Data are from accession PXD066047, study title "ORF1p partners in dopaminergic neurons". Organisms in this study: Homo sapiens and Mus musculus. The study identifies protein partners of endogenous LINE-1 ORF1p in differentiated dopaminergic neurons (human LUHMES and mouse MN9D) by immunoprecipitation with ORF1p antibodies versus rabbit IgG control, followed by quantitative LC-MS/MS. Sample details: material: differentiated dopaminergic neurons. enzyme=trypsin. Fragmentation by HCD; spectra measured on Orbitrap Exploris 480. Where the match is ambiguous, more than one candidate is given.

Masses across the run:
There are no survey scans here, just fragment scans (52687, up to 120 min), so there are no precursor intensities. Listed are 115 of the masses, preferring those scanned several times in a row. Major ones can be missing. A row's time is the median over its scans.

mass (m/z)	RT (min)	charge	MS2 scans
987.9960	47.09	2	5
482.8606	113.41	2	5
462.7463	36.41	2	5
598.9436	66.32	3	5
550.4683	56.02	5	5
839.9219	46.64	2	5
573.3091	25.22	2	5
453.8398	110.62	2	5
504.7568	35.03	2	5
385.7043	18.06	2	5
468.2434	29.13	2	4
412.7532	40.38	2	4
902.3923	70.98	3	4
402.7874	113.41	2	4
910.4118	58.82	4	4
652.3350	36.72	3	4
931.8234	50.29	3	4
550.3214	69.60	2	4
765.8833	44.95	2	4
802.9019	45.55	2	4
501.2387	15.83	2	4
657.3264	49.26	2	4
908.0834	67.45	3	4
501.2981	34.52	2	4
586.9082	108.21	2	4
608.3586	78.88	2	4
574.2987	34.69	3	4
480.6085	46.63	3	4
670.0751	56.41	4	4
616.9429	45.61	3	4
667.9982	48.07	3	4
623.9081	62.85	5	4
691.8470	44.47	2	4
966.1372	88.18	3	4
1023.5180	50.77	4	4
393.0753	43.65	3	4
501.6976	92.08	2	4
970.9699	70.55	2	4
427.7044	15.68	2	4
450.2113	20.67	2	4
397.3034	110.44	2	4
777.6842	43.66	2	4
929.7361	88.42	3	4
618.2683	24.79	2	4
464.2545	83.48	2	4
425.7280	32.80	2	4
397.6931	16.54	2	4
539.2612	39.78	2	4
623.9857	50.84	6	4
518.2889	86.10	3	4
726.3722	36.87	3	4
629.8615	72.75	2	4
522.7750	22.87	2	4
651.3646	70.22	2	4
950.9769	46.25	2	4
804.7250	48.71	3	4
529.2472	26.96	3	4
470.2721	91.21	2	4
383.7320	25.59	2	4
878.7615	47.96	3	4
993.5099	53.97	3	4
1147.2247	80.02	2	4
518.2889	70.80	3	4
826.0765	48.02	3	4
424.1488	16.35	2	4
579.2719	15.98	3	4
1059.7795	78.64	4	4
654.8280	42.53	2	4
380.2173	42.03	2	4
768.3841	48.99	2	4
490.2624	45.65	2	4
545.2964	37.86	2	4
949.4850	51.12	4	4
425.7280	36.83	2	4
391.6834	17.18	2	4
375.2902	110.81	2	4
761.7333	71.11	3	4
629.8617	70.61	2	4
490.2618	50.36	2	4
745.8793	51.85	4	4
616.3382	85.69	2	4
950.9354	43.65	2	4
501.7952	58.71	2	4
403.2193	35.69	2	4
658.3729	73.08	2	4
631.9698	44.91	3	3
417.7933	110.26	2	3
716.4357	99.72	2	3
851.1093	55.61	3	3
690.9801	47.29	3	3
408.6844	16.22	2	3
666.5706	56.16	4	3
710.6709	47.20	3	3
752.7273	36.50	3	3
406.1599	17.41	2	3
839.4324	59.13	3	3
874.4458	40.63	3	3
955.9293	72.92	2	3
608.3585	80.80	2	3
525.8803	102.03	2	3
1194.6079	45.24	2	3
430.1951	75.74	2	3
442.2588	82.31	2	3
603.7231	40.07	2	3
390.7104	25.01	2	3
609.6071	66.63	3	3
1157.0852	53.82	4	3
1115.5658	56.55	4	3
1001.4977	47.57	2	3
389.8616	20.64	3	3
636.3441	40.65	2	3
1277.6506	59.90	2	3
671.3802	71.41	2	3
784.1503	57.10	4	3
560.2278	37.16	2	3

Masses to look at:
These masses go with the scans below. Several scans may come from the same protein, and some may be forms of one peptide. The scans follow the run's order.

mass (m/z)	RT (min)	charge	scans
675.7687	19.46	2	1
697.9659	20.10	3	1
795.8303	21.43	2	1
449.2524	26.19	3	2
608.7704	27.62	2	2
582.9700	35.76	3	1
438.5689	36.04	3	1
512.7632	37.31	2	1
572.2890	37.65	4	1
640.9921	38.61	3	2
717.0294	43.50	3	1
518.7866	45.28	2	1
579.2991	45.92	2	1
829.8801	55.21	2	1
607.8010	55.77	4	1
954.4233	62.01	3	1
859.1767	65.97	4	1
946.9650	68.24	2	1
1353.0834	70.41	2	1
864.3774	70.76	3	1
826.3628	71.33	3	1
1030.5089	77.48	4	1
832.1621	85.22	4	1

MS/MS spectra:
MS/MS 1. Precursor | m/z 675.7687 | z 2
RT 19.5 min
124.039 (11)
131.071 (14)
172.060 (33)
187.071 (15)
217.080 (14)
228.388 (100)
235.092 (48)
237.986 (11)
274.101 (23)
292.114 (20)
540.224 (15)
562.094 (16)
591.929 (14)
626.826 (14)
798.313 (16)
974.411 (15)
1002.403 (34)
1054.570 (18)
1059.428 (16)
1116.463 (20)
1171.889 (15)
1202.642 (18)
Assignments:
| m/z | ion |
|---|---|
| 235.09 | y2 |
| 292.11 | y3 |
| 540.22 | b7 |
| 798.31 | b11 |
| 1002.40 | b13 |
| 1059.43 | b14 |
| 1116.46 | b15 |
| 217.08 | y2-H2O |
| 274.10 | y3-H2O |
| 974.41 | a13 |
| 187.07 | int GE |
Best candidate: GGSGGSHGGGSGFGGES
Certainty: 0.85
Next best: other (0.15)
Source protein: Keratin, type I cytoskeletal 9 (KRT9, P35527) (or a close relative), a common contaminant

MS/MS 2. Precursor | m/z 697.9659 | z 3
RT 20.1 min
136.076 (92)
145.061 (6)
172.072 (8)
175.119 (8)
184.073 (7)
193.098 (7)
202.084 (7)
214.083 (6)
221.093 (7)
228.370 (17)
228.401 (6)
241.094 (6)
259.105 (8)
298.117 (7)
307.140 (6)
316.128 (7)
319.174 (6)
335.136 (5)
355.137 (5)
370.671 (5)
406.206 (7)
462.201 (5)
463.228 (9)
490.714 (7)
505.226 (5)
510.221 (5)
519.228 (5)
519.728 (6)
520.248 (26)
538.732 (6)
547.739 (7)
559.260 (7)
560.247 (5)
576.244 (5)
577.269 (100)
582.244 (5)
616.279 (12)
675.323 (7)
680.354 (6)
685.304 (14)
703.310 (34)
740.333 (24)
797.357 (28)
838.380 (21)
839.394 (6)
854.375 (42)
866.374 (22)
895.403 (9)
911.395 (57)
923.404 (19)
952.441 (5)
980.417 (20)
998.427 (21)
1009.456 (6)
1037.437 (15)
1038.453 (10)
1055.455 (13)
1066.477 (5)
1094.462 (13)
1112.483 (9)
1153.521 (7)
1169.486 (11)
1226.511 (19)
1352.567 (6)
Assignments:
| m/z | ion |
|---|---|
| 175.12 | y1 |
| 319.17 | y3 |
| 406.21 | y4 |
| 463.23 | y5 |
| 520.25 | y6 |
| 577.27 | y7 |
| 740.33 | y8 |
| 370.67 | y8 2+ |
| 797.36 | y9 |
| 854.38 | y10 |
| 911.40 | y11 |
| 998.43 | y12 |
| 1055.46 | y13 |
| 1112.48 | y14 |
| 1169.49 | y15 |
| 1226.51 | y16 |
| 145.06 | b2 |
| 559.26 | b7 |
| 616.28 | b8 |
| 703.31 | b9 |
| 866.37 | b10 |
| 923.40 | b11 |
| 462.20 | b11 2+ |
| 980.42 | b12 |
| 490.71 | b12 2+ |
| 1037.44 | b13 |
| 519.23 | b13 2+ |
| 1094.46 | b14 |
| 547.74 | b14 2+ |
| 1352.57 | b18 |
| 560.25 | y7-NH3 |
| 576.24 | y15-H2O 2+ |
| 685.30 | b9-H2O |
| 510.22 | b13-H2O 2+ |
| 538.73 | b14-H2O 2+ |
| 582.24 | b15-H2O 2+ |
| 675.32 | a9 |
| 838.38 | a10 |
| 895.40 | a11 |
| 172.07 | int GGG |
| 184.07 | int GGS-H2O |
| 193.10 | int YG-CO |
| 202.08 | int GGS |
| 221.09 | int YG |
| 259.11 | int GGSG |
| 335.14 | int YGGG |
| 136.08 | immonium Y |
| 519.73 | b13 2+ isotope |
Best candidate: GSRGGSGGSYGGGGSGGGYGGGSGSR
Certainty: 0.99
Next best: none close
Source protein: Keratin, type I cytoskeletal 9 (KRT9, P35527) (or a close relative), a common contaminant

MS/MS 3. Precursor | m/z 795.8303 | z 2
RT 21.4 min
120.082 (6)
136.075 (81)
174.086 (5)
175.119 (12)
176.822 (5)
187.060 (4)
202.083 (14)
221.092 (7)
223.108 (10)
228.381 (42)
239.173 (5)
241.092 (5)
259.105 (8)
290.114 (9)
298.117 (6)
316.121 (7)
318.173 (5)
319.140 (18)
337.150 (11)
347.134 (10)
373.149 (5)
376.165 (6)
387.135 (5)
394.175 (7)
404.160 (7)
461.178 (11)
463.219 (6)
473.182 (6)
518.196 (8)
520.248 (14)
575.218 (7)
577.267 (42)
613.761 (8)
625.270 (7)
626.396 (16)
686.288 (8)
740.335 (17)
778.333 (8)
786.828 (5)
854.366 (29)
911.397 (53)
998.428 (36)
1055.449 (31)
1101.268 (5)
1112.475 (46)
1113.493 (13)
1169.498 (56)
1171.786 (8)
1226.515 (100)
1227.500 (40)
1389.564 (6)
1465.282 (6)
Relative to scan 2, this peptide measures about 501.23 Da lighter. Recurring here: scan 2's y8, y10, y11, y12, y13, y14, y15 and y16. Moved by the same mass: that scan's b9 to 202.08 (b3 here).
Assignments:
| m/z | ion |
|---|---|
| 175.12 | y1 |
| 463.22 | y5 |
| 520.25 | y6 |
| 577.27 | y7 |
| 740.34 | y8 |
| 854.37 | y10 |
| 911.40 | y11 |
| 998.43 | y12 |
| 1055.45 | y13 |
| 1112.48 | y14 |
| 1169.50 | y15 |
| 1226.52 | y16 |
| 613.76 | y16 2+ |
| 1389.56 | y17 |
| 202.08 | b3 |
| 686.29 | y17-H2O 2+ |
| 347.13 | b4-H2O |
| 404.16 | b5-H2O |
| 461.18 | b6-H2O |
| 518.20 | b7-H2O |
| 575.22 | b8-H2O |
| 174.09 | a3 |
| 786.83 | prec-H2O 2+ |
| 221.09 | int YG |
| 259.11 | int GGGS |
| 136.08 | immonium Y |
Best candidate: GGSYGGGGSGGGYGGGSGSR
Certainty: 0.99
Next best: none close
Source protein: Keratin, type I cytoskeletal 9 (KRT9, P35527) (or a close relative), a common contaminant

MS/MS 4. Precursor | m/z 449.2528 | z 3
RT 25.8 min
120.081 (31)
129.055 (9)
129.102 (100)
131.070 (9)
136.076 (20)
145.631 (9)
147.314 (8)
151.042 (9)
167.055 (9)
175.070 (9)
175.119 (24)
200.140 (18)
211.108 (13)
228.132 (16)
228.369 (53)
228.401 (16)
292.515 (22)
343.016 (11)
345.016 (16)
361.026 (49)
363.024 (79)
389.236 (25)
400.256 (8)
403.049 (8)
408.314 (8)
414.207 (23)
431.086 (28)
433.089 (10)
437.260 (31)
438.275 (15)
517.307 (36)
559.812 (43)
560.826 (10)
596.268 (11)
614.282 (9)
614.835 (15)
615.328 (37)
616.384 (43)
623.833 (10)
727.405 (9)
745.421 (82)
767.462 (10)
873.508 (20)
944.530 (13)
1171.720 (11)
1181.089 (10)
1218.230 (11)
Assignments:
| m/z | ion |
|---|---|
| 175.12 | y1 |
| 517.31 | y4 |
| 616.38 | y5 |
| 745.42 | y6 |
| 873.51 | y7 |
| 437.26 | y7 2+ |
| 559.81 | y10 2+ |
| 623.83 | y11 2+ |
| 228.13 | b2 |
| 727.41 | y6-H2O |
| 614.84 | y11-H2O 2+ |
| 615.33 | y11-NH3 2+ |
| 211.11 | b2-NH3 |
| 200.14 | a2 |
Best candidate: VQSSAKEVTQLR
Certainty: 0.99
Next best: none close
Source protein: Keratin, type I cytoskeletal 9 (KRT9, P35527) (or a close relative), a common contaminant

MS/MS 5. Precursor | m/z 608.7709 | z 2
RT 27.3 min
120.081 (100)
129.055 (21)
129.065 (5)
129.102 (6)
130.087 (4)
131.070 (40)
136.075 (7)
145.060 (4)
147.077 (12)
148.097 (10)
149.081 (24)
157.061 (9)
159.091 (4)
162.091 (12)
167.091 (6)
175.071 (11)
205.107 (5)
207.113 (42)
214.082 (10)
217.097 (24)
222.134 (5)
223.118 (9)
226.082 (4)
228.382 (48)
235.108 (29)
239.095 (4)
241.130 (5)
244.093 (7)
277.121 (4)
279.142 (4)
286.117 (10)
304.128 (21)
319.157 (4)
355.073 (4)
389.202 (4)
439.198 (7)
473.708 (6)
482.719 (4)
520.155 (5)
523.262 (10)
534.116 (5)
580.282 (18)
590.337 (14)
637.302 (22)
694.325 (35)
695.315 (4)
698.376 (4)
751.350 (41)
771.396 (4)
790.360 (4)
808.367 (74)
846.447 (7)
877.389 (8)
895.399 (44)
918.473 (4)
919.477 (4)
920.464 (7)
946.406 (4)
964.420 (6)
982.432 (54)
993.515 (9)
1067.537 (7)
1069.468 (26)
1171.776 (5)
Assignments:
| m/z | ion |
|---|---|
| 523.26 | y5 |
| 580.28 | y6 |
| 637.30 | y7 |
| 319.16 | y7 2+ |
| 694.33 | y8 |
| 751.35 | y9 |
| 808.37 | y10 |
| 895.40 | y11 |
| 982.43 | y12 |
| 1069.47 | y13 |
| 235.11 | b2 |
| 964.42 | b12 |
| 482.72 | b12 2+ |
| 790.36 | y10-H2O |
| 877.39 | y11-H2O |
| 439.20 | y11-H2O 2+ |
| 217.10 | b2-H2O |
| 304.13 | b3-H2O |
| 946.41 | b12-H2O |
| 473.71 | b12-H2O 2+ |
| 207.11 | a2 |
| 145.06 | int SG |
| 147.08 | int SS-CO |
| 157.06 | int SS-H2O |
| 175.07 | int SS |
| 120.08 | immonium F |
Best candidate: FSSSGGGGGGGRFS
Certainty: 0.99
Next best: none close
Source protein: Keratin, type I cytoskeletal 9 (KRT9, P35527) (or a close relative), a common contaminant

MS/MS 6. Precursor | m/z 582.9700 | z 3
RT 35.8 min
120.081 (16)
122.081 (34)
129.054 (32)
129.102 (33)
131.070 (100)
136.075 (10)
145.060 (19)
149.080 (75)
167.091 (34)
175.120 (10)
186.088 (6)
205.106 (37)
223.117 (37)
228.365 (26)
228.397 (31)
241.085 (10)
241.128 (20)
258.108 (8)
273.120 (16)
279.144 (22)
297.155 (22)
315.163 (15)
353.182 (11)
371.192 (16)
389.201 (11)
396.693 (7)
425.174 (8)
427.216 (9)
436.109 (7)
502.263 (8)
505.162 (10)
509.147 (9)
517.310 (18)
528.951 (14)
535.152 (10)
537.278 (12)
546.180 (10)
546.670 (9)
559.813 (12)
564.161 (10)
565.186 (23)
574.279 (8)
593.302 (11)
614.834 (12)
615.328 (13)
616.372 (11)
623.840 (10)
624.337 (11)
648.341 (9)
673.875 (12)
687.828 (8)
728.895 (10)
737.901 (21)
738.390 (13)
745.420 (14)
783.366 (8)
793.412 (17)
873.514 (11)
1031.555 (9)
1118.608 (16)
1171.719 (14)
Relative to scan 4, this peptide measures about 401.15 Da heavier. The peaks in common include that scan's y1, y4, y5, y6, y7, y10 2+ and y11 2+.
Assignments:
| m/z | ion |
|---|---|
| 175.12 | y1 |
| 517.31 | y4 |
| 616.37 | y5 |
| 745.42 | y6 |
| 873.51 | y7 |
| 1118.61 | y10 |
| 559.81 | y10 2+ |
| 623.84 | y11 2+ |
| 737.90 | y13 2+ |
| 145.06 | b2 |
| 273.12 | b3 |
| 614.83 | y11-H2O 2+ |
| 615.33 | y11-NH3 2+ |
| 728.90 | y13-H2O 2+ |
| 793.41 | y14-NH3 2+ |
| 624.34 | y11 2+ isotope |
Best candidate: SGQEVQSSAKEVTQLR
Certainty: 0.99
Next best: none close
Source protein: Keratin, type I cytoskeletal 9 (KRT9, P35527) (or a close relative), a common contaminant

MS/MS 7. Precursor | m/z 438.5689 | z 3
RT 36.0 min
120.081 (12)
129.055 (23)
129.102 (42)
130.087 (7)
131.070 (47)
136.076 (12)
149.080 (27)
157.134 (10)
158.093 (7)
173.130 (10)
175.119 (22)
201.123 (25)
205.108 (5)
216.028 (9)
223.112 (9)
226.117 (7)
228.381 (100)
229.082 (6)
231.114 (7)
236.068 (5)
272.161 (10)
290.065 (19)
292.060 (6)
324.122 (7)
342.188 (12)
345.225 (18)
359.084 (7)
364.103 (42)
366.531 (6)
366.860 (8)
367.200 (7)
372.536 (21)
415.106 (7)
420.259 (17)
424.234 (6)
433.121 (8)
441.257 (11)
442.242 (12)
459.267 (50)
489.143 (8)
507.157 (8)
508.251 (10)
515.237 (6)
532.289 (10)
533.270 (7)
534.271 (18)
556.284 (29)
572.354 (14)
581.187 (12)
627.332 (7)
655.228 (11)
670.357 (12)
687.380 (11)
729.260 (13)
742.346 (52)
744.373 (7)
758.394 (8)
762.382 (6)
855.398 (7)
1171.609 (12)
Assignments:
| m/z | ion |
|---|---|
| 175.12 | y1 |
| 345.23 | y3 |
| 459.27 | y4 |
| 572.35 | y5 |
| 687.38 | y6 |
| 342.19 | b3 |
| 441.26 | b4 |
| 556.28 | b5 |
| 742.35 | b7 |
| 158.09 | y1-NH3 |
| 442.24 | y4-NH3 |
| 670.36 | y6-NH3 |
| 424.23 | b4-NH3 |
Best candidate: RQGVDADINGLR
Certainty: 0.99
Next best: none close
Source protein: Keratin, type I cytoskeletal 9 (KRT9, P35527) (or a close relative), a common contaminant

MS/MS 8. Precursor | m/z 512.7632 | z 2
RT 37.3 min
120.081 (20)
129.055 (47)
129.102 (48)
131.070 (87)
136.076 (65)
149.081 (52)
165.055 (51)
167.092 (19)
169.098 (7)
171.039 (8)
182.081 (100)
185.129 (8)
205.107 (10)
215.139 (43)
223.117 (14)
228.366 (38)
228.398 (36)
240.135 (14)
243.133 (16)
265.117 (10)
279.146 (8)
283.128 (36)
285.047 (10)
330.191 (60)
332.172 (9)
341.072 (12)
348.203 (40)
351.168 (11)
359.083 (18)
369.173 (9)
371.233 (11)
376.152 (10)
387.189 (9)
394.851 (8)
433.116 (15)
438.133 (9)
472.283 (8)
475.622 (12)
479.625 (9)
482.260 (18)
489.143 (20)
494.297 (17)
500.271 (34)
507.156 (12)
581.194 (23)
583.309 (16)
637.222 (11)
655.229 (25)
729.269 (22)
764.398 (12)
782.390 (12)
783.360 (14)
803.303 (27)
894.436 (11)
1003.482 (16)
Assignments:
| m/z | ion |
|---|---|
| 182.08 | y1 |
| 283.13 | y2 |
| 782.39 | y6 |
| 243.13 | b2 |
| 500.27 | b4 |
| 265.12 | y2-H2O |
| 482.26 | b4-H2O |
| 215.14 | a2 |
| 369.17 | int EKE-H2O |
| 387.19 | int EKE |
| 136.08 | immonium Y |
Best candidate: LEKEIETY
Certainty: 0.99
Next best: none close
Source protein: Keratin, type I cytoskeletal 9 (KRT9, P35527) (or a close relative), a common contaminant

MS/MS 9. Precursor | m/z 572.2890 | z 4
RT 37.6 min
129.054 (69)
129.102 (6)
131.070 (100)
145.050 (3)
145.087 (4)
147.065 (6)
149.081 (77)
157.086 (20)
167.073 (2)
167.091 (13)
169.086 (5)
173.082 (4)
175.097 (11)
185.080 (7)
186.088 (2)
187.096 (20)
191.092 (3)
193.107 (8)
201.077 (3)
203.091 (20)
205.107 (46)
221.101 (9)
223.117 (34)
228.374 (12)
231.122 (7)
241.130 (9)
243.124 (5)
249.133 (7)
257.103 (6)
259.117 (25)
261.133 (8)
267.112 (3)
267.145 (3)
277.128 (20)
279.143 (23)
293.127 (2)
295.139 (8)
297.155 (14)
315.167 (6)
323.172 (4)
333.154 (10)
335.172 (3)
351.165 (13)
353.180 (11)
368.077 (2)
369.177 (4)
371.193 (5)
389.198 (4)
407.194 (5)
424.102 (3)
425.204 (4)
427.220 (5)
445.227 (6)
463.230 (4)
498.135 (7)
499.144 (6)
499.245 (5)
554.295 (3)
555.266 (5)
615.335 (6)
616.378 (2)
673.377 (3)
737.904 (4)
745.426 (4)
Assignments:
| m/z | ion |
|---|---|
| 616.38 | y5 |
| 745.43 | y6 |
| 673.38 | y12 2+ |
| 737.90 | y13 2+ |
| 267.11 | b2 |
| 615.34 | y11-NH3 2+ |
Best candidate: HEVSSSGQEVQSSAKEVTQLR
Certainty: 0.30
Next best: other (0.70)
Source protein: Keratin, type I cytoskeletal 9 (KRT9, P35527) (or a close relative), a common contaminant, if the peptide is right

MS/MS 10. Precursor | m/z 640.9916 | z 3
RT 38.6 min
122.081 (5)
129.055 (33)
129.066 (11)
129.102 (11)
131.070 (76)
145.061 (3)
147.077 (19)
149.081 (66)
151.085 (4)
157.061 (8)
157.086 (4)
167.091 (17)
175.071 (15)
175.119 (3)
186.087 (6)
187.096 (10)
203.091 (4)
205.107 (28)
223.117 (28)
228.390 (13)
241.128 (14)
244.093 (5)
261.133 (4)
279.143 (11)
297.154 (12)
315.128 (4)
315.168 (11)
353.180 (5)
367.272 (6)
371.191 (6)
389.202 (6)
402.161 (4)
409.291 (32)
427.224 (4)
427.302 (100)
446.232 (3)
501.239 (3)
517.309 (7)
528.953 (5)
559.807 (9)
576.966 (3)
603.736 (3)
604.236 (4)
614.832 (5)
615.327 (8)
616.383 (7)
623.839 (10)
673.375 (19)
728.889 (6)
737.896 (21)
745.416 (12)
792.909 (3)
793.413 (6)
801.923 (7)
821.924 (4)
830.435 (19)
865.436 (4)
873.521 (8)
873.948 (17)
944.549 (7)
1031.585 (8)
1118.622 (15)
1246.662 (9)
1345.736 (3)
Against scan 6, this peptide measures about 174.06 Da heavier. Shared peaks include scan 6's y4, y5, y6, y7, y10, y10 2+, y11 2+ and y13 2+.
Assignments:
| m/z | ion |
|---|---|
| 175.12 | y1 |
| 517.31 | y4 |
| 616.38 | y5 |
| 745.42 | y6 |
| 873.52 | y7 |
| 944.55 | y8 |
| 1031.59 | y9 |
| 1118.62 | y10 |
| 559.81 | y10 2+ |
| 1246.66 | y11 |
| 623.84 | y11 2+ |
| 1345.74 | y12 |
| 673.38 | y12 2+ |
| 737.90 | y13 2+ |
| 801.92 | y14 2+ |
| 830.44 | y15 2+ |
| 873.95 | y16 2+ |
| 175.07 | b2 |
| 614.83 | y11-H2O 2+ |
| 615.33 | y11-NH3 2+ |
| 728.89 | y13-H2O 2+ |
| 792.91 | y14-H2O 2+ |
| 793.41 | y14-NH3 2+ |
| 821.92 | y15-NH3 2+ |
| 865.44 | y16-NH3 2+ |
| 157.06 | b2-H2O |
| 244.09 | b3-H2O |
| 147.08 | a2 |
| 297.15 | int VQS-H2O |
| 315.13 | int GQE |
| 315.17 | int VQS |
| 402.16 | int SGQE |
Best candidate: SSSGQEVQSSAKEVTQLR
Certainty: 0.99
Next best: none close
Source protein: Keratin, type I cytoskeletal 9 (KRT9, P35527) (or a close relative), a common contaminant

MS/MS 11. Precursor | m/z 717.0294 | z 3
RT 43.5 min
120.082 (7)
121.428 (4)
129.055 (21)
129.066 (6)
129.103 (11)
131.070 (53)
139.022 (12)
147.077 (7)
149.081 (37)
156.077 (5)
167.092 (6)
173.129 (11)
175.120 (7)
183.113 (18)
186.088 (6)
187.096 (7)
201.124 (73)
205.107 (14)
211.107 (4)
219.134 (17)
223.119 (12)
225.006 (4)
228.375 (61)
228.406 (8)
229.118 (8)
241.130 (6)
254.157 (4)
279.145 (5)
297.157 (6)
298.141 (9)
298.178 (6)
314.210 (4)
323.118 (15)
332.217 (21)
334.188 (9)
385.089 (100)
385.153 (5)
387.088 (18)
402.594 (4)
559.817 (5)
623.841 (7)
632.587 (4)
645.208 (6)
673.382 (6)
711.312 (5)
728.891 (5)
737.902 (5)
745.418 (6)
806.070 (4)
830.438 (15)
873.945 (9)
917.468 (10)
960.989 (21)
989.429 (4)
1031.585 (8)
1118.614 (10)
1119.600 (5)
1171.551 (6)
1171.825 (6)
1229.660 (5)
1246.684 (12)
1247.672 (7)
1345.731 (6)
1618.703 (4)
Relative to scan 10, the neutral mass is about 228.11 Da heavier. Shared peaks include that scan's y10 2+, y11, y11 2+, y12, y12 2+, y13 2+, y15 2+ and y16 2+.
Assignments:
| m/z | ion |
|---|---|
| 175.12 | y1 |
| 745.42 | y6 |
| 1031.59 | y9 |
| 1118.61 | y10 |
| 559.82 | y10 2+ |
| 1246.68 | y11 |
| 623.84 | y11 2+ |
| 1345.73 | y12 |
| 673.38 | y12 2+ |
| 737.90 | y13 2+ |
| 830.44 | y15 2+ |
| 873.95 | y16 2+ |
| 917.47 | y17 2+ |
| 960.99 | y18 2+ |
| 229.12 | b2 |
| 1229.66 | y11-NH3 |
| 728.89 | y13-H2O 2+ |
| 211.11 | b2-H2O |
| 298.14 | b3-H2O |
| 201.12 | a2 |
Best candidate: EVSSSGQEVQSSAKEVTQLR
Certainty: 0.99
Next best: none close
Source protein: Keratin, type I cytoskeletal 9 (KRT9, P35527) (or a close relative), a common contaminant

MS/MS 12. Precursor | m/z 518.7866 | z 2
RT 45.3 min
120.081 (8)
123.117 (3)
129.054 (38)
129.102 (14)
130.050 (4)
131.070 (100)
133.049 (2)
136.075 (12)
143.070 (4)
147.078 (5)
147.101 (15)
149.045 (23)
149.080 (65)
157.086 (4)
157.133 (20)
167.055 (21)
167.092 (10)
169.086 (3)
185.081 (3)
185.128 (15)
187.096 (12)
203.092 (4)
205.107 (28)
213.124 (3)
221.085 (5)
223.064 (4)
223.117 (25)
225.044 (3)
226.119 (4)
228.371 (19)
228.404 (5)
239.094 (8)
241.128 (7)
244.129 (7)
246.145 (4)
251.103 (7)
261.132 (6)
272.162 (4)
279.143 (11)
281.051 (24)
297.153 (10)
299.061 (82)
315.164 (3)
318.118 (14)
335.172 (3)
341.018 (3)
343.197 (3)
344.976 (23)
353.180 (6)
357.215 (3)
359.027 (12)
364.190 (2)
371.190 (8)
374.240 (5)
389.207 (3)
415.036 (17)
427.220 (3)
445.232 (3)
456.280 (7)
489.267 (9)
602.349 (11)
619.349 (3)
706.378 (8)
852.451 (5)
Assignments:
| m/z | ion |
|---|---|
| 147.08 | y1 |
| 246.15 | y2 |
| 374.24 | y3 |
| 489.27 | y4 |
| 602.35 | y5 |
| 852.45 | y7 |
| 185.13 | b2 |
| 272.16 | b3 |
| 130.05 | y1-NH3 |
| 357.22 | y3-NH3 |
| 157.13 | a2 |
| 136.08 | immonium Y |
Best candidate: LASYLDKVQ
Certainty: 0.90
Next best: none close
Source protein: Keratin, type I cytoskeletal 9 (KRT9, P35527) (or a close relative), a common contaminant

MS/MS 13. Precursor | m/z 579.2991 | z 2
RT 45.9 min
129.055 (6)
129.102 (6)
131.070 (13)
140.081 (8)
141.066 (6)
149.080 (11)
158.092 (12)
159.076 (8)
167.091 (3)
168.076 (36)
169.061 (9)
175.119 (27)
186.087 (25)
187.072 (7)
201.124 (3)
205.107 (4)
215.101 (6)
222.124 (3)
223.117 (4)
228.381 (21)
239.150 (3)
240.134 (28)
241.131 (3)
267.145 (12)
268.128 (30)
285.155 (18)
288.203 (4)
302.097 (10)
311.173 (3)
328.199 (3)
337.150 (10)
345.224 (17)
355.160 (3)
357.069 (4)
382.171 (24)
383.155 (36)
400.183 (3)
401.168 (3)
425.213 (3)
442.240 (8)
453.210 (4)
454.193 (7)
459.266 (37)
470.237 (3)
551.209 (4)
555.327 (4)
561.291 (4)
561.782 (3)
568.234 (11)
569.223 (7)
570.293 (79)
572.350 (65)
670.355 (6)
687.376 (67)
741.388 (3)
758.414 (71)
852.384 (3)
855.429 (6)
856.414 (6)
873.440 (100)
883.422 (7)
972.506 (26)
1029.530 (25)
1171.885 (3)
Compared with scan 7, the neutral mass is about 156.10 Da lighter. Recurring here: that scan's y1, y3, y4, y5 and y6. Shifted by that mass: scan 7's b3 to 186.09 (b2 here), b4 to 285.16 (b3 here), b5 to 400.18 (b4 here).
Assignments:
| m/z | ion |
|---|---|
| 175.12 | y1 |
| 288.20 | y2 |
| 345.22 | y3 |
| 459.27 | y4 |
| 572.35 | y5 |
| 687.38 | y6 |
| 758.41 | y7 |
| 873.44 | y8 |
| 972.51 | y9 |
| 1029.53 | y10 |
| 186.09 | b2 |
| 285.16 | b3 |
| 400.18 | b4 |
| 328.20 | y3-NH3 |
| 442.24 | y4-NH3 |
| 555.33 | y5-NH3 |
| 670.36 | y6-NH3 |
| 741.39 | y7-NH3 |
| 855.43 | y8-H2O |
| 856.41 | y8-NH3 |
| 168.08 | b2-H2O |
| 169.06 | b2-NH3 |
| 267.15 | b3-H2O |
| 268.13 | b3-NH3 |
| 382.17 | b4-H2O |
| 383.16 | b4-NH3 |
| 453.21 | b5-H2O |
| 454.19 | b5-NH3 |
| 568.23 | b6-H2O |
| 569.22 | b6-NH3 |
| 852.38 | b9-H2O |
| 158.09 | a2 |
| 570.29 | prec-H2O 2+ |
| 159.08 | int DA-CO |
| 187.07 | int DA |
| 215.10 | int VD |
| 302.10 | int DAD |
| 401.17 | int VDAD |
Best candidate: QGVDADINGLR
Certainty: 0.99
Next best: none close
Source protein: Keratin, type I cytoskeletal 9 (KRT9, P35527) (or a close relative), a common contaminant

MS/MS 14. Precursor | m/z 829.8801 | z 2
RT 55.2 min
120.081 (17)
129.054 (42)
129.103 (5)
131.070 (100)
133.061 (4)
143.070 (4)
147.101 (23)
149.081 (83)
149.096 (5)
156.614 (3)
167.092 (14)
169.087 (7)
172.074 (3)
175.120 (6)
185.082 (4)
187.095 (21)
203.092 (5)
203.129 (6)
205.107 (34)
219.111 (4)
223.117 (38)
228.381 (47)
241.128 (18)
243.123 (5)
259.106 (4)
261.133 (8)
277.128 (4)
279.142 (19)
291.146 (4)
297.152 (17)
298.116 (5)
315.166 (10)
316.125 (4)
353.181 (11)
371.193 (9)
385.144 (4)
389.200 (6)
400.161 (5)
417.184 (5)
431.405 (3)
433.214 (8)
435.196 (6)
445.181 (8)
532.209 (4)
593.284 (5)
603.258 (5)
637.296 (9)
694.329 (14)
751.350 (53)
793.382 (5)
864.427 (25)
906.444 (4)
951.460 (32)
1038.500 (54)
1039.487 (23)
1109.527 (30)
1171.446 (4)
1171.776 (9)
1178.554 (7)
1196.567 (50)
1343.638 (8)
Assignments:
| m/z | ion |
|---|---|
| 175.12 | y1 |
| 433.21 | y5 |
| 637.30 | y7 |
| 694.33 | y8 |
| 751.35 | y9 |
| 864.43 | y10 |
| 951.46 | y11 |
| 1038.50 | y12 |
| 1109.53 | y13 |
| 1196.57 | y14 |
| 1343.64 | y15 |
| 259.11 | b4 |
| 316.13 | b5 |
| 1178.55 | y14-H2O |
| 298.12 | b5-H2O |
| 445.18 | b6-H2O |
| 532.21 | b7-H2O |
| 603.26 | b8-H2O |
| 315.17 | int SLGG |
| 120.08 | immonium F |
Best candidate: GSGGGFSASSLGGGFGGGSR
Certainty: 0.99
Next best: none close
Source protein: Keratin, type I cytoskeletal 9 (KRT9, P35527) (or a close relative), a common contaminant

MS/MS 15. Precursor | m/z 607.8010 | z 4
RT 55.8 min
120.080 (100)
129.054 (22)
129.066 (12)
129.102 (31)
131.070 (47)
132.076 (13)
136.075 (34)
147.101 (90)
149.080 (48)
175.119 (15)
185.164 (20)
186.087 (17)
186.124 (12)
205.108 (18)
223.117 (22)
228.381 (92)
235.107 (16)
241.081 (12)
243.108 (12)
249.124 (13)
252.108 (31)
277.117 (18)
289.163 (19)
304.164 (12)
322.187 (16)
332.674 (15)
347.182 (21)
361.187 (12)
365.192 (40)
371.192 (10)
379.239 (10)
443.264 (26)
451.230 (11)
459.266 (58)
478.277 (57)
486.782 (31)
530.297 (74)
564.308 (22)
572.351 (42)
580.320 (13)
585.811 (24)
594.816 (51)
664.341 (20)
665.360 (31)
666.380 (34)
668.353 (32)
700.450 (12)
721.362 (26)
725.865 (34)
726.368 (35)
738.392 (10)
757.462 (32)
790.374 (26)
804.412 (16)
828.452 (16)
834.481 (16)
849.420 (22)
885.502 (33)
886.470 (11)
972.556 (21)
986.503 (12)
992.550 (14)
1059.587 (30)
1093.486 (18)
Assignments:
| m/z | ion |
|---|---|
| 175.12 | y1 |
| 289.16 | y3 |
| 459.27 | y5 |
| 572.35 | y6 |
| 700.45 | y7 |
| 757.46 | y8 |
| 379.24 | y8 2+ |
| 443.26 | y10 2+ |
| 972.56 | y11 |
| 486.78 | y11 2+ |
| 1059.59 | y12 |
| 530.30 | y12 2+ |
| 594.82 | y13 2+ |
| 668.35 | y14 2+ |
| 725.87 | y15 2+ |
| 726.37 | y22 3+ |
| 252.11 | b2 |
| 365.19 | b3 |
| 478.28 | b4 |
| 304.16 | b5 2+ |
| 664.34 | b6 |
| 332.67 | b6 2+ |
| 721.36 | b7 |
| 361.19 | b7 2+ |
| 849.42 | b8 |
| 1093.49 | b10 |
| 585.81 | y13-H2O 2+ |
| 347.18 | b3-H2O |
| 129.07 | int GA |
| 186.09 | int GQ |
| 186.12 | int GK |
| 243.11 | int GGQ |
| 249.12 | int FE-CO |
| 277.12 | int FE |
| 120.08 | immonium F |
Best candidate: HNLLEGGQEDFESSGAGKIGLGGR
Certainty: 0.99
Next best: none close
Source protein: Keratin, type I cytoskeletal 9 (KRT9, P35527) (or a close relative), a common contaminant

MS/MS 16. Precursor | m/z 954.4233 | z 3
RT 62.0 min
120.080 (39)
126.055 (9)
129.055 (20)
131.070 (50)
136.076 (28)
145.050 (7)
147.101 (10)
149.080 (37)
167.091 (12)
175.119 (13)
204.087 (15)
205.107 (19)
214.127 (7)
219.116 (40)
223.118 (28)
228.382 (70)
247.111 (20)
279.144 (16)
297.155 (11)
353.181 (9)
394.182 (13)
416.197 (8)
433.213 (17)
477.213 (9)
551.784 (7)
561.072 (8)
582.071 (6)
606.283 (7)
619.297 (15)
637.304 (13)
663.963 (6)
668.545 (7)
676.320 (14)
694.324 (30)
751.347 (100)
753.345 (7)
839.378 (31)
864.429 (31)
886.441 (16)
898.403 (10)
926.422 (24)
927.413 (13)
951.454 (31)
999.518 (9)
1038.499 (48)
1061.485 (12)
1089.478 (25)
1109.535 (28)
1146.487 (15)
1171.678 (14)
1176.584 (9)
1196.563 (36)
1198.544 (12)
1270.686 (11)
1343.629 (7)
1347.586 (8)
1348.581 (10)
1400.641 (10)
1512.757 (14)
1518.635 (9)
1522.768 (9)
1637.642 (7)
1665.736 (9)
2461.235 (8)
Against scan 14, this peptide measures about 1202.50 Da heavier. Recurring here: scan 14's y8, y9, y10, y11, y12, y13, y14 and y15. Moved by the same mass: scan 14's b5 to 1518.64 (b18 here).
Assignments:
| m/z | ion |
|---|---|
| 175.12 | y1 |
| 433.21 | y5 |
| 637.30 | y7 |
| 694.32 | y8 |
| 751.35 | y9 |
| 864.43 | y10 |
| 951.45 | y11 |
| 1038.50 | y12 |
| 1109.54 | y13 |
| 1196.56 | y14 |
| 1343.63 | y15 |
| 1400.64 | y16 |
| 214.13 | b2 |
| 619.30 | b7 |
| 676.32 | b8 |
| 839.38 | b9 |
| 926.42 | b10 |
| 1089.48 | b11 |
| 1146.49 | b12 |
| 1347.59 | b15 |
| 1518.64 | b18 |
| 1665.74 | b19 |
| 1061.49 | a11 |
| 120.08 | immonium F |
| 136.08 | immonium Y |
| 1348.58 | b15 isotope |
Best candidate: RGGGGSFGYSYGGGSGGGFSASSLGGGFGGGSR
Certainty: 0.99
Next best: none close
Source protein: Keratin, type I cytoskeletal 9 (KRT9, P35527) (or a close relative), a common contaminant

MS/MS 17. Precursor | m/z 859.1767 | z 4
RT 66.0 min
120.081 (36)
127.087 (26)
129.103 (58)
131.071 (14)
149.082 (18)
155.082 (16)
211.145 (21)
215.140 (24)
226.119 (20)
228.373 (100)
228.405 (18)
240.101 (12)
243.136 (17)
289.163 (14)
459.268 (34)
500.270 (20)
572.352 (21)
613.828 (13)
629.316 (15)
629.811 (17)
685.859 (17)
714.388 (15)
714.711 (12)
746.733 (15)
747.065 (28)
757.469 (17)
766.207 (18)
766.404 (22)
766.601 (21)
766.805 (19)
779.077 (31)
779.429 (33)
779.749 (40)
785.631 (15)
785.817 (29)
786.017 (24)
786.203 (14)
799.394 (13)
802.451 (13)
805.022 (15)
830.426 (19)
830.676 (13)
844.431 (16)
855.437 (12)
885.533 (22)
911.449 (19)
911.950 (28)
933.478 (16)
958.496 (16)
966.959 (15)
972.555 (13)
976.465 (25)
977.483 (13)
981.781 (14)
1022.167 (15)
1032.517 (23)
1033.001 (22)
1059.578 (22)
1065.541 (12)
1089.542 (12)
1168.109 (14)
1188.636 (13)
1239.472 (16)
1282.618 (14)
Against scan 15, this peptide measures about 1005.50 Da heavier. Shared peaks include scan 15's y3, y5, y6, y8, y11 and y12.
Assignments:
| m/z | ion |
|---|---|
| 289.16 | y3 |
| 459.27 | y5 |
| 572.35 | y6 |
| 757.47 | y8 |
| 885.53 | y10 |
| 972.56 | y11 |
| 1059.58 | y12 |
| 1188.64 | y13 |
| 911.45 | y19 2+ |
| 1032.52 | y21 2+ |
| 243.14 | b2 |
| 500.27 | b4 |
| 629.32 | b10 2+ |
| 685.86 | b11 2+ |
| 966.96 | y20-H2O 2+ |
| 855.44 | b15-NH3 2+ |
| 215.14 | a2 |
| 120.08 | immonium F |
| 911.95 | y19 2+ isotope |
Best candidate: LEKEIETYHNLLEGGQEDFESSGAGKIGLGGR
Certainty: 0.90
Next best: none close
Source protein: Keratin, type I cytoskeletal 9 (KRT9, P35527) (or a close relative), a common contaminant

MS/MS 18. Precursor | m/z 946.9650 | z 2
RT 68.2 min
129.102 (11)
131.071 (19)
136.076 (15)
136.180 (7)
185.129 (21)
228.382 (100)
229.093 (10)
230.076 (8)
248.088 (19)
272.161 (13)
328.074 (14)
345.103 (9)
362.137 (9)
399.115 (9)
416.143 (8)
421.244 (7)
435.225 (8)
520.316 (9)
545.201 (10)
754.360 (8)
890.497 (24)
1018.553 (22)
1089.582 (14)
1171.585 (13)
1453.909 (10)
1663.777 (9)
Assignments:
| m/z | ion |
|---|---|
| 248.09 | y2 |
| 362.14 | y3 |
| 185.13 | b2 |
| 272.16 | b3 |
| 435.23 | b4 |
| 890.50 | b8 |
| 1018.55 | b9 |
| 1089.58 | b10 |
| 230.08 | y2-H2O |
| 345.10 | y3-NH3 |
| 416.14 | y4-NH3 |
| 229.09 | int NN |
| 136.08 | immonium Y |
Best candidate: LASYLDKVQALEEANND
Certainty: 0.99
Next best: none close
Source protein: Keratin, type I cytoskeletal 9 (KRT9, P35527) (or a close relative), a common contaminant

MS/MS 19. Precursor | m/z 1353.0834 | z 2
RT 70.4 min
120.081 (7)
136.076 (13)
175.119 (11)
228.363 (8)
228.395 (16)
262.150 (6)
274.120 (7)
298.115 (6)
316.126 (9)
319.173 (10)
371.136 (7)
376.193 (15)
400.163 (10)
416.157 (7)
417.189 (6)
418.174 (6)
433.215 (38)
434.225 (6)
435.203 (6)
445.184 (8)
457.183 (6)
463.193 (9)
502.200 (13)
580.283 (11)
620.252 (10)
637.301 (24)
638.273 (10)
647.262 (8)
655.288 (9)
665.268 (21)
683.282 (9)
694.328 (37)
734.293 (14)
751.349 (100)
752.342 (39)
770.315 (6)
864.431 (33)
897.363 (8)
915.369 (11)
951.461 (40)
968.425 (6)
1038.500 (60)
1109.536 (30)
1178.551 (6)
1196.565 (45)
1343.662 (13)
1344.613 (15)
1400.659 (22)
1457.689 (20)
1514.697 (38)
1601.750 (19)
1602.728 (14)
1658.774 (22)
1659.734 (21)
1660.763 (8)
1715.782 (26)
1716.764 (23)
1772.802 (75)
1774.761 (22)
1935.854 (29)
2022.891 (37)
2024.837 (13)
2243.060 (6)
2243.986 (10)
Relative to scan 16, this peptide measures about 156.10 Da lighter. Recurring here: that scan's y8, y9, y10, y11, y12, y13, y14 and y16. Moved by the same mass: that scan's b7 to 463.19 (b6 here), b9 to 683.28 (b8 here), b10 to 770.32 (b9 here).
Assignments:
| m/z | ion |
|---|---|
| 175.12 | y1 |
| 262.15 | y2 |
| 319.17 | y3 |
| 376.19 | y4 |
| 433.22 | y5 |
| 580.28 | y6 |
| 637.30 | y7 |
| 694.33 | y8 |
| 751.35 | y9 |
| 864.43 | y10 |
| 951.46 | y11 |
| 1038.50 | y12 |
| 1109.54 | y13 |
| 1196.57 | y14 |
| 1400.66 | y16 |
| 1457.69 | y17 |
| 1514.70 | y18 |
| 1601.75 | y19 |
| 1658.77 | y20 |
| 1715.78 | y21 |
| 1772.80 | y22 |
| 1935.85 | y23 |
| 968.43 | y23 2+ |
| 2022.89 | y24 |
| 316.13 | b5 |
| 463.19 | b6 |
| 683.28 | b8 |
| 770.32 | b9 |
| 1178.55 | y14-H2O |
| 298.12 | b5-H2O |
| 445.18 | b6-H2O |
| 502.20 | b7-H2O |
| 665.27 | b8-H2O |
| 915.37 | b10-H2O |
| 655.29 | a8 |
| 120.08 | immonium F |
| 136.08 | immonium Y |
Best candidate: GGGGSFGYSYGGGSGGGFSASSLGGGFGGGSR
Certainty: 0.99
Next best: none close
Source protein: Keratin, type I cytoskeletal 9 (KRT9, P35527) (or a close relative), a common contaminant

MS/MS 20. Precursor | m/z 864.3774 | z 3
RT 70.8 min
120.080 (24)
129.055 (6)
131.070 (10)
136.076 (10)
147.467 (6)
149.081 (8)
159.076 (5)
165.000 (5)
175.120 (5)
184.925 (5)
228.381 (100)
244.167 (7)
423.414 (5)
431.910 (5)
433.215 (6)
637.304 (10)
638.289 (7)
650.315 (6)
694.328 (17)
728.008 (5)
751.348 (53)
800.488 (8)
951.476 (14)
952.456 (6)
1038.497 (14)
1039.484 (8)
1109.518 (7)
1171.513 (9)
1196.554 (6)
Relative to scan 19, the neutral mass is about 114.04 Da lighter. The peaks in common include scan 19's y1, y5, y7, y8, y9, y12 and y14.
Assignments:
| m/z | ion |
|---|---|
| 175.12 | y1 |
| 433.22 | y5 |
| 637.30 | y7 |
| 694.33 | y8 |
| 751.35 | y9 |
| 1038.50 | y12 |
| 1196.55 | y14 |
| 159.08 | int SA |
| 120.08 | immonium F |
| 136.08 | immonium Y |
Best candidate: GGSFGYSYGGGSGGGFSASSLGGGFGGGSR
Certainty: 0.90
Next best: none close
Source protein: Keratin, type I cytoskeletal 9 (KRT9, P35527) (or a close relative), a common contaminant

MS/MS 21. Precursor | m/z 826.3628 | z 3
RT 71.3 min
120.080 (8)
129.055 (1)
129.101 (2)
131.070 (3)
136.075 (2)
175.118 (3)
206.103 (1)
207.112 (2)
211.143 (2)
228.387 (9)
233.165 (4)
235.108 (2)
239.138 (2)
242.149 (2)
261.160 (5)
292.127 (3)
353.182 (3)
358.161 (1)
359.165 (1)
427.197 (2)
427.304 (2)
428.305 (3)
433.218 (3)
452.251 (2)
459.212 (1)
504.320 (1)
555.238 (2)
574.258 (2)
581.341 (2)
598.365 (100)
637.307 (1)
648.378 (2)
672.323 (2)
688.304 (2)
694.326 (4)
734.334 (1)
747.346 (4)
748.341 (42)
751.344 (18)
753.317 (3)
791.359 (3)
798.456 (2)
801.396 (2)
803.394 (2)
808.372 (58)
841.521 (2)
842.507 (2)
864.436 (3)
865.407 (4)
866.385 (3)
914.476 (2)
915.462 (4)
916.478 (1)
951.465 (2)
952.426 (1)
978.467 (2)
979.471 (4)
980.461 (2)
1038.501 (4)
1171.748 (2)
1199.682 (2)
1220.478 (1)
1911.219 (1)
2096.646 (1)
Relative to scan 20, this peptide measures about 114.04 Da lighter. Shared peaks include scan 20's y1, y5, y7, y8, y9 and y12.
Assignments:
| m/z | ion |
|---|---|
| 175.12 | y1 |
| 433.22 | y5 |
| 637.31 | y7 |
| 694.33 | y8 |
| 751.34 | y9 |
| 864.44 | y10 |
| 951.47 | y11 |
| 1038.50 | y12 |
| 672.32 | y15 2+ |
| 235.11 | b2 |
| 292.13 | b3 |
| 359.17 | y4-NH3 |
| 734.33 | y9-NH3 |
| 207.11 | a2 |
| 120.08 | immonium F |
| 136.08 | immonium Y |
Best candidate: SFGYSYGGGSGGGFSASSLGGGFGGGSR
Certainty: 0.90
Next best: none close
Source protein: Keratin, type I cytoskeletal 9 (KRT9, P35527) (or a close relative), a common contaminant

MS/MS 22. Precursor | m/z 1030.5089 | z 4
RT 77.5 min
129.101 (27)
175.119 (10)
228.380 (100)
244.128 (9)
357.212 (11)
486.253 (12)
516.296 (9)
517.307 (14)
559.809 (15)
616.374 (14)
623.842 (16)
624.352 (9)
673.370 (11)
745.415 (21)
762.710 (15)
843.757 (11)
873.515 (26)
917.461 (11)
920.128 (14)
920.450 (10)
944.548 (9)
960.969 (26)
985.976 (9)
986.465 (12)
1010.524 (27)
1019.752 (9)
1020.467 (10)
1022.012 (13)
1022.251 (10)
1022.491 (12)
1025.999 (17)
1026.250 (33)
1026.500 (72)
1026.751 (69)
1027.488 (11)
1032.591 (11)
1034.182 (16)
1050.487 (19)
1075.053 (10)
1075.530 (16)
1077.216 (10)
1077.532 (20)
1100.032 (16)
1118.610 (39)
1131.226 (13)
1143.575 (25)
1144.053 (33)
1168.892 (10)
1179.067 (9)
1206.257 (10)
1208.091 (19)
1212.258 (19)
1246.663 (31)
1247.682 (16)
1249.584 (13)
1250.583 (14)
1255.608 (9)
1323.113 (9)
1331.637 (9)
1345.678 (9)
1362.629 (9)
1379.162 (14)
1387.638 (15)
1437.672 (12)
Relative to scan 11, this peptide measures about 1969.94 Da heavier. Recurring here: that scan's y1, y6, y10, y10 2+, y11, y11 2+, y12 2+ and y18 2+.
Assignments:
| m/z | ion |
|---|---|
| 175.12 | y1 |
| 517.31 | y4 |
| 616.37 | y5 |
| 745.42 | y6 |
| 873.52 | y7 |
| 944.55 | y8 |
| 516.30 | y9 2+ |
| 1118.61 | y10 |
| 559.81 | y10 2+ |
| 1246.66 | y11 |
| 623.84 | y11 2+ |
| 673.37 | y12 2+ |
| 960.97 | y18 2+ |
| 1010.52 | y19 2+ |
| 1075.05 | y20 2+ |
| 1143.58 | y21 2+ |
| 1208.09 | y22 2+ |
| 1379.16 | y25 2+ |
| 1131.23 | y30 3+ |
| 244.13 | b2 |
| 357.21 | b3 |
| 486.25 | b4 |
| 1020.47 | b8 |
| 1249.58 | b10 |
| 1362.63 | b11 |
| 917.46 | b15 2+ |
| 985.98 | b16 2+ |
| 1050.49 | b17 2+ |
| 1100.03 | b18 2+ |
| 762.71 | b19 3+ |
| 1323.11 | b23 2+ |
| 1387.64 | b24 2+ |
| 1255.61 | y23-H2O 2+ |
| 1250.58 | b22-NH3 2+ |
| 1026.00 | prec-H2O 4+ |
| 1026.25 | prec-NH3 4+ |
| 1026.50 | prec-NH3 4+ isotope |
| 1026.75 | prec-NH3 4+ 2nd isotope |
Best candidate: KDIENQYETQITQIEHEVSSSGQEVQSSAKEVTQLR
Certainty: 0.99
Next best: none close
Source protein: Keratin, type I cytoskeletal 9 (KRT9, P35527) (or a close relative), a common contaminant

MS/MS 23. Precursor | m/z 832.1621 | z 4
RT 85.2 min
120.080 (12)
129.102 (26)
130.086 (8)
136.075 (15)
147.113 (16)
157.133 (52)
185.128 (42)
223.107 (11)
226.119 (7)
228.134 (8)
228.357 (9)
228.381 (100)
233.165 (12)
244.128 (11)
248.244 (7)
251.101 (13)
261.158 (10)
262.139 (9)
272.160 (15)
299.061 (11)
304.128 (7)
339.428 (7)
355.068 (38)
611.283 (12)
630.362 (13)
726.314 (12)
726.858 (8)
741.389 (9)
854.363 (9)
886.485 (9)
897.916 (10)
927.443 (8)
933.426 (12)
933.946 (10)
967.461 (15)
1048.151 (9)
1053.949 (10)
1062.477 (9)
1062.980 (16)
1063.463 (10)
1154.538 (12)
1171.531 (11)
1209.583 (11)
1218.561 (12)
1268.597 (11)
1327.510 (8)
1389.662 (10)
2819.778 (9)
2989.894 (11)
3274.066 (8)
Assignments:
| m/z | ion |
|---|---|
| 147.11 | y1 |
| 262.14 | y2 |
| 611.28 | y4 |
| 726.31 | y5 |
| 854.36 | y6 |
| 1209.58 | y9 |
| 897.92 | y14 2+ |
| 933.43 | y15 2+ |
| 1062.48 | y17 2+ |
| 1154.54 | y19 2+ |
| 1218.56 | y20 2+ |
| 1389.66 | y23 2+ |
| 185.13 | b2 |
| 272.16 | b3 |
| 129.10 | y1-H2O |
| 130.09 | y1-NH3 |
| 244.13 | y2-H2O |
| 157.13 | a2 |
| 223.11 | int SY-CO |
| 228.13 | int VQ |
| 251.10 | int SY |
| 136.08 | immonium Y |
| 1062.98 | y17 2+ isotope |
Best candidate: LASYLDKVQALEEANNDLENKIQDWYDK
Certainty: 0.99
Next best: none close
Source protein: Keratin, type I cytoskeletal 9 (KRT9, P35527) (or a close relative), a common contaminant

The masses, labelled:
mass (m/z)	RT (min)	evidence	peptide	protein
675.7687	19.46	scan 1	GGSGGSHGGGSGFGGES	KRT9 (or a close relative), a contaminant
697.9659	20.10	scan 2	GSRGGSGGSYGGGGSGGGYGGGSGSR	KRT9 (or a close relative), a contaminant
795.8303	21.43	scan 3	GGSYGGGGSGGGYGGGSGSR	KRT9 (or a close relative), a contaminant
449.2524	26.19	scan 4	VQSSAKEVTQLR	KRT9 (or a close relative), a contaminant
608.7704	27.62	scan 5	FSSSGGGGGGGRFS	KRT9 (or a close relative), a contaminant
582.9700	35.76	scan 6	SGQEVQSSAKEVTQLR	KRT9 (or a close relative), a contaminant
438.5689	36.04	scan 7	RQGVDADINGLR	KRT9 (or a close relative), a contaminant
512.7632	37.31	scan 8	LEKEIETY	KRT9 (or a close relative), a contaminant
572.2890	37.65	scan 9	HEVSSSGQEVQSSAKEVTQLR (only a guess)	KRT9 (or a close relative), a contaminant, if the peptide is right
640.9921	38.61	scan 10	SSSGQEVQSSAKEVTQLR	KRT9 (or a close relative), a contaminant
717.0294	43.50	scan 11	EVSSSGQEVQSSAKEVTQLR	KRT9 (or a close relative), a contaminant
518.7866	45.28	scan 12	LASYLDKVQ	KRT9 (or a close relative), a contaminant
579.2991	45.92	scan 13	QGVDADINGLR	KRT9 (or a close relative), a contaminant
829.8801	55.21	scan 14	GSGGGFSASSLGGGFGGGSR	KRT9 (or a close relative), a contaminant
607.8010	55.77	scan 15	HNLLEGGQEDFESSGAGKIGLGGR	KRT9 (or a close relative), a contaminant
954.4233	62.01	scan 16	RGGGGSFGYSYGGGSGGGFSASSLGGGFGGGSR	KRT9 (or a close relative), a contaminant
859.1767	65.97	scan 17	LEKEIETYHNLLEGGQEDFESSGAGKIGLGGR	KRT9 (or a close relative), a contaminant
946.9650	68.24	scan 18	LASYLDKVQALEEANND	KRT9 (or a close relative), a contaminant
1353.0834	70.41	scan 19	GGGGSFGYSYGGGSGGGFSASSLGGGFGGGSR	KRT9 (or a close relative), a contaminant
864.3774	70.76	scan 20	GGSFGYSYGGGSGGGFSASSLGGGFGGGSR	KRT9 (or a close relative), a contaminant
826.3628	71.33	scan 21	SFGYSYGGGSGGGFSASSLGGGFGGGSR	KRT9 (or a close relative), a contaminant
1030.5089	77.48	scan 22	KDIENQYETQITQIEHEVSSSGQEVQSSAKEVTQLR	KRT9 (or a close relative), a contaminant
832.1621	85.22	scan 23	LASYLDKVQALEEANNDLENKIQDWYDK	KRT9 (or a close relative), a contaminant

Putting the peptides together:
- Scans 1, 2, 3, 4, 5, 6, 7, 8, 10, 11, 12, 13, 14, 15, 16, 17, 18, 19, 20, 21, 22 and 23: 22 peptides of Keratin, type I cytoskeletal 9 (KRT9, P35527), a common contaminant. These scans cover residues 35-48, 63-95, 164-191, 250-261, 339-374, 447-478, 488-513 and 580-596 of its 623 residues. 1 of the peptides could also come from a close relative. Scan 9 may belong here too.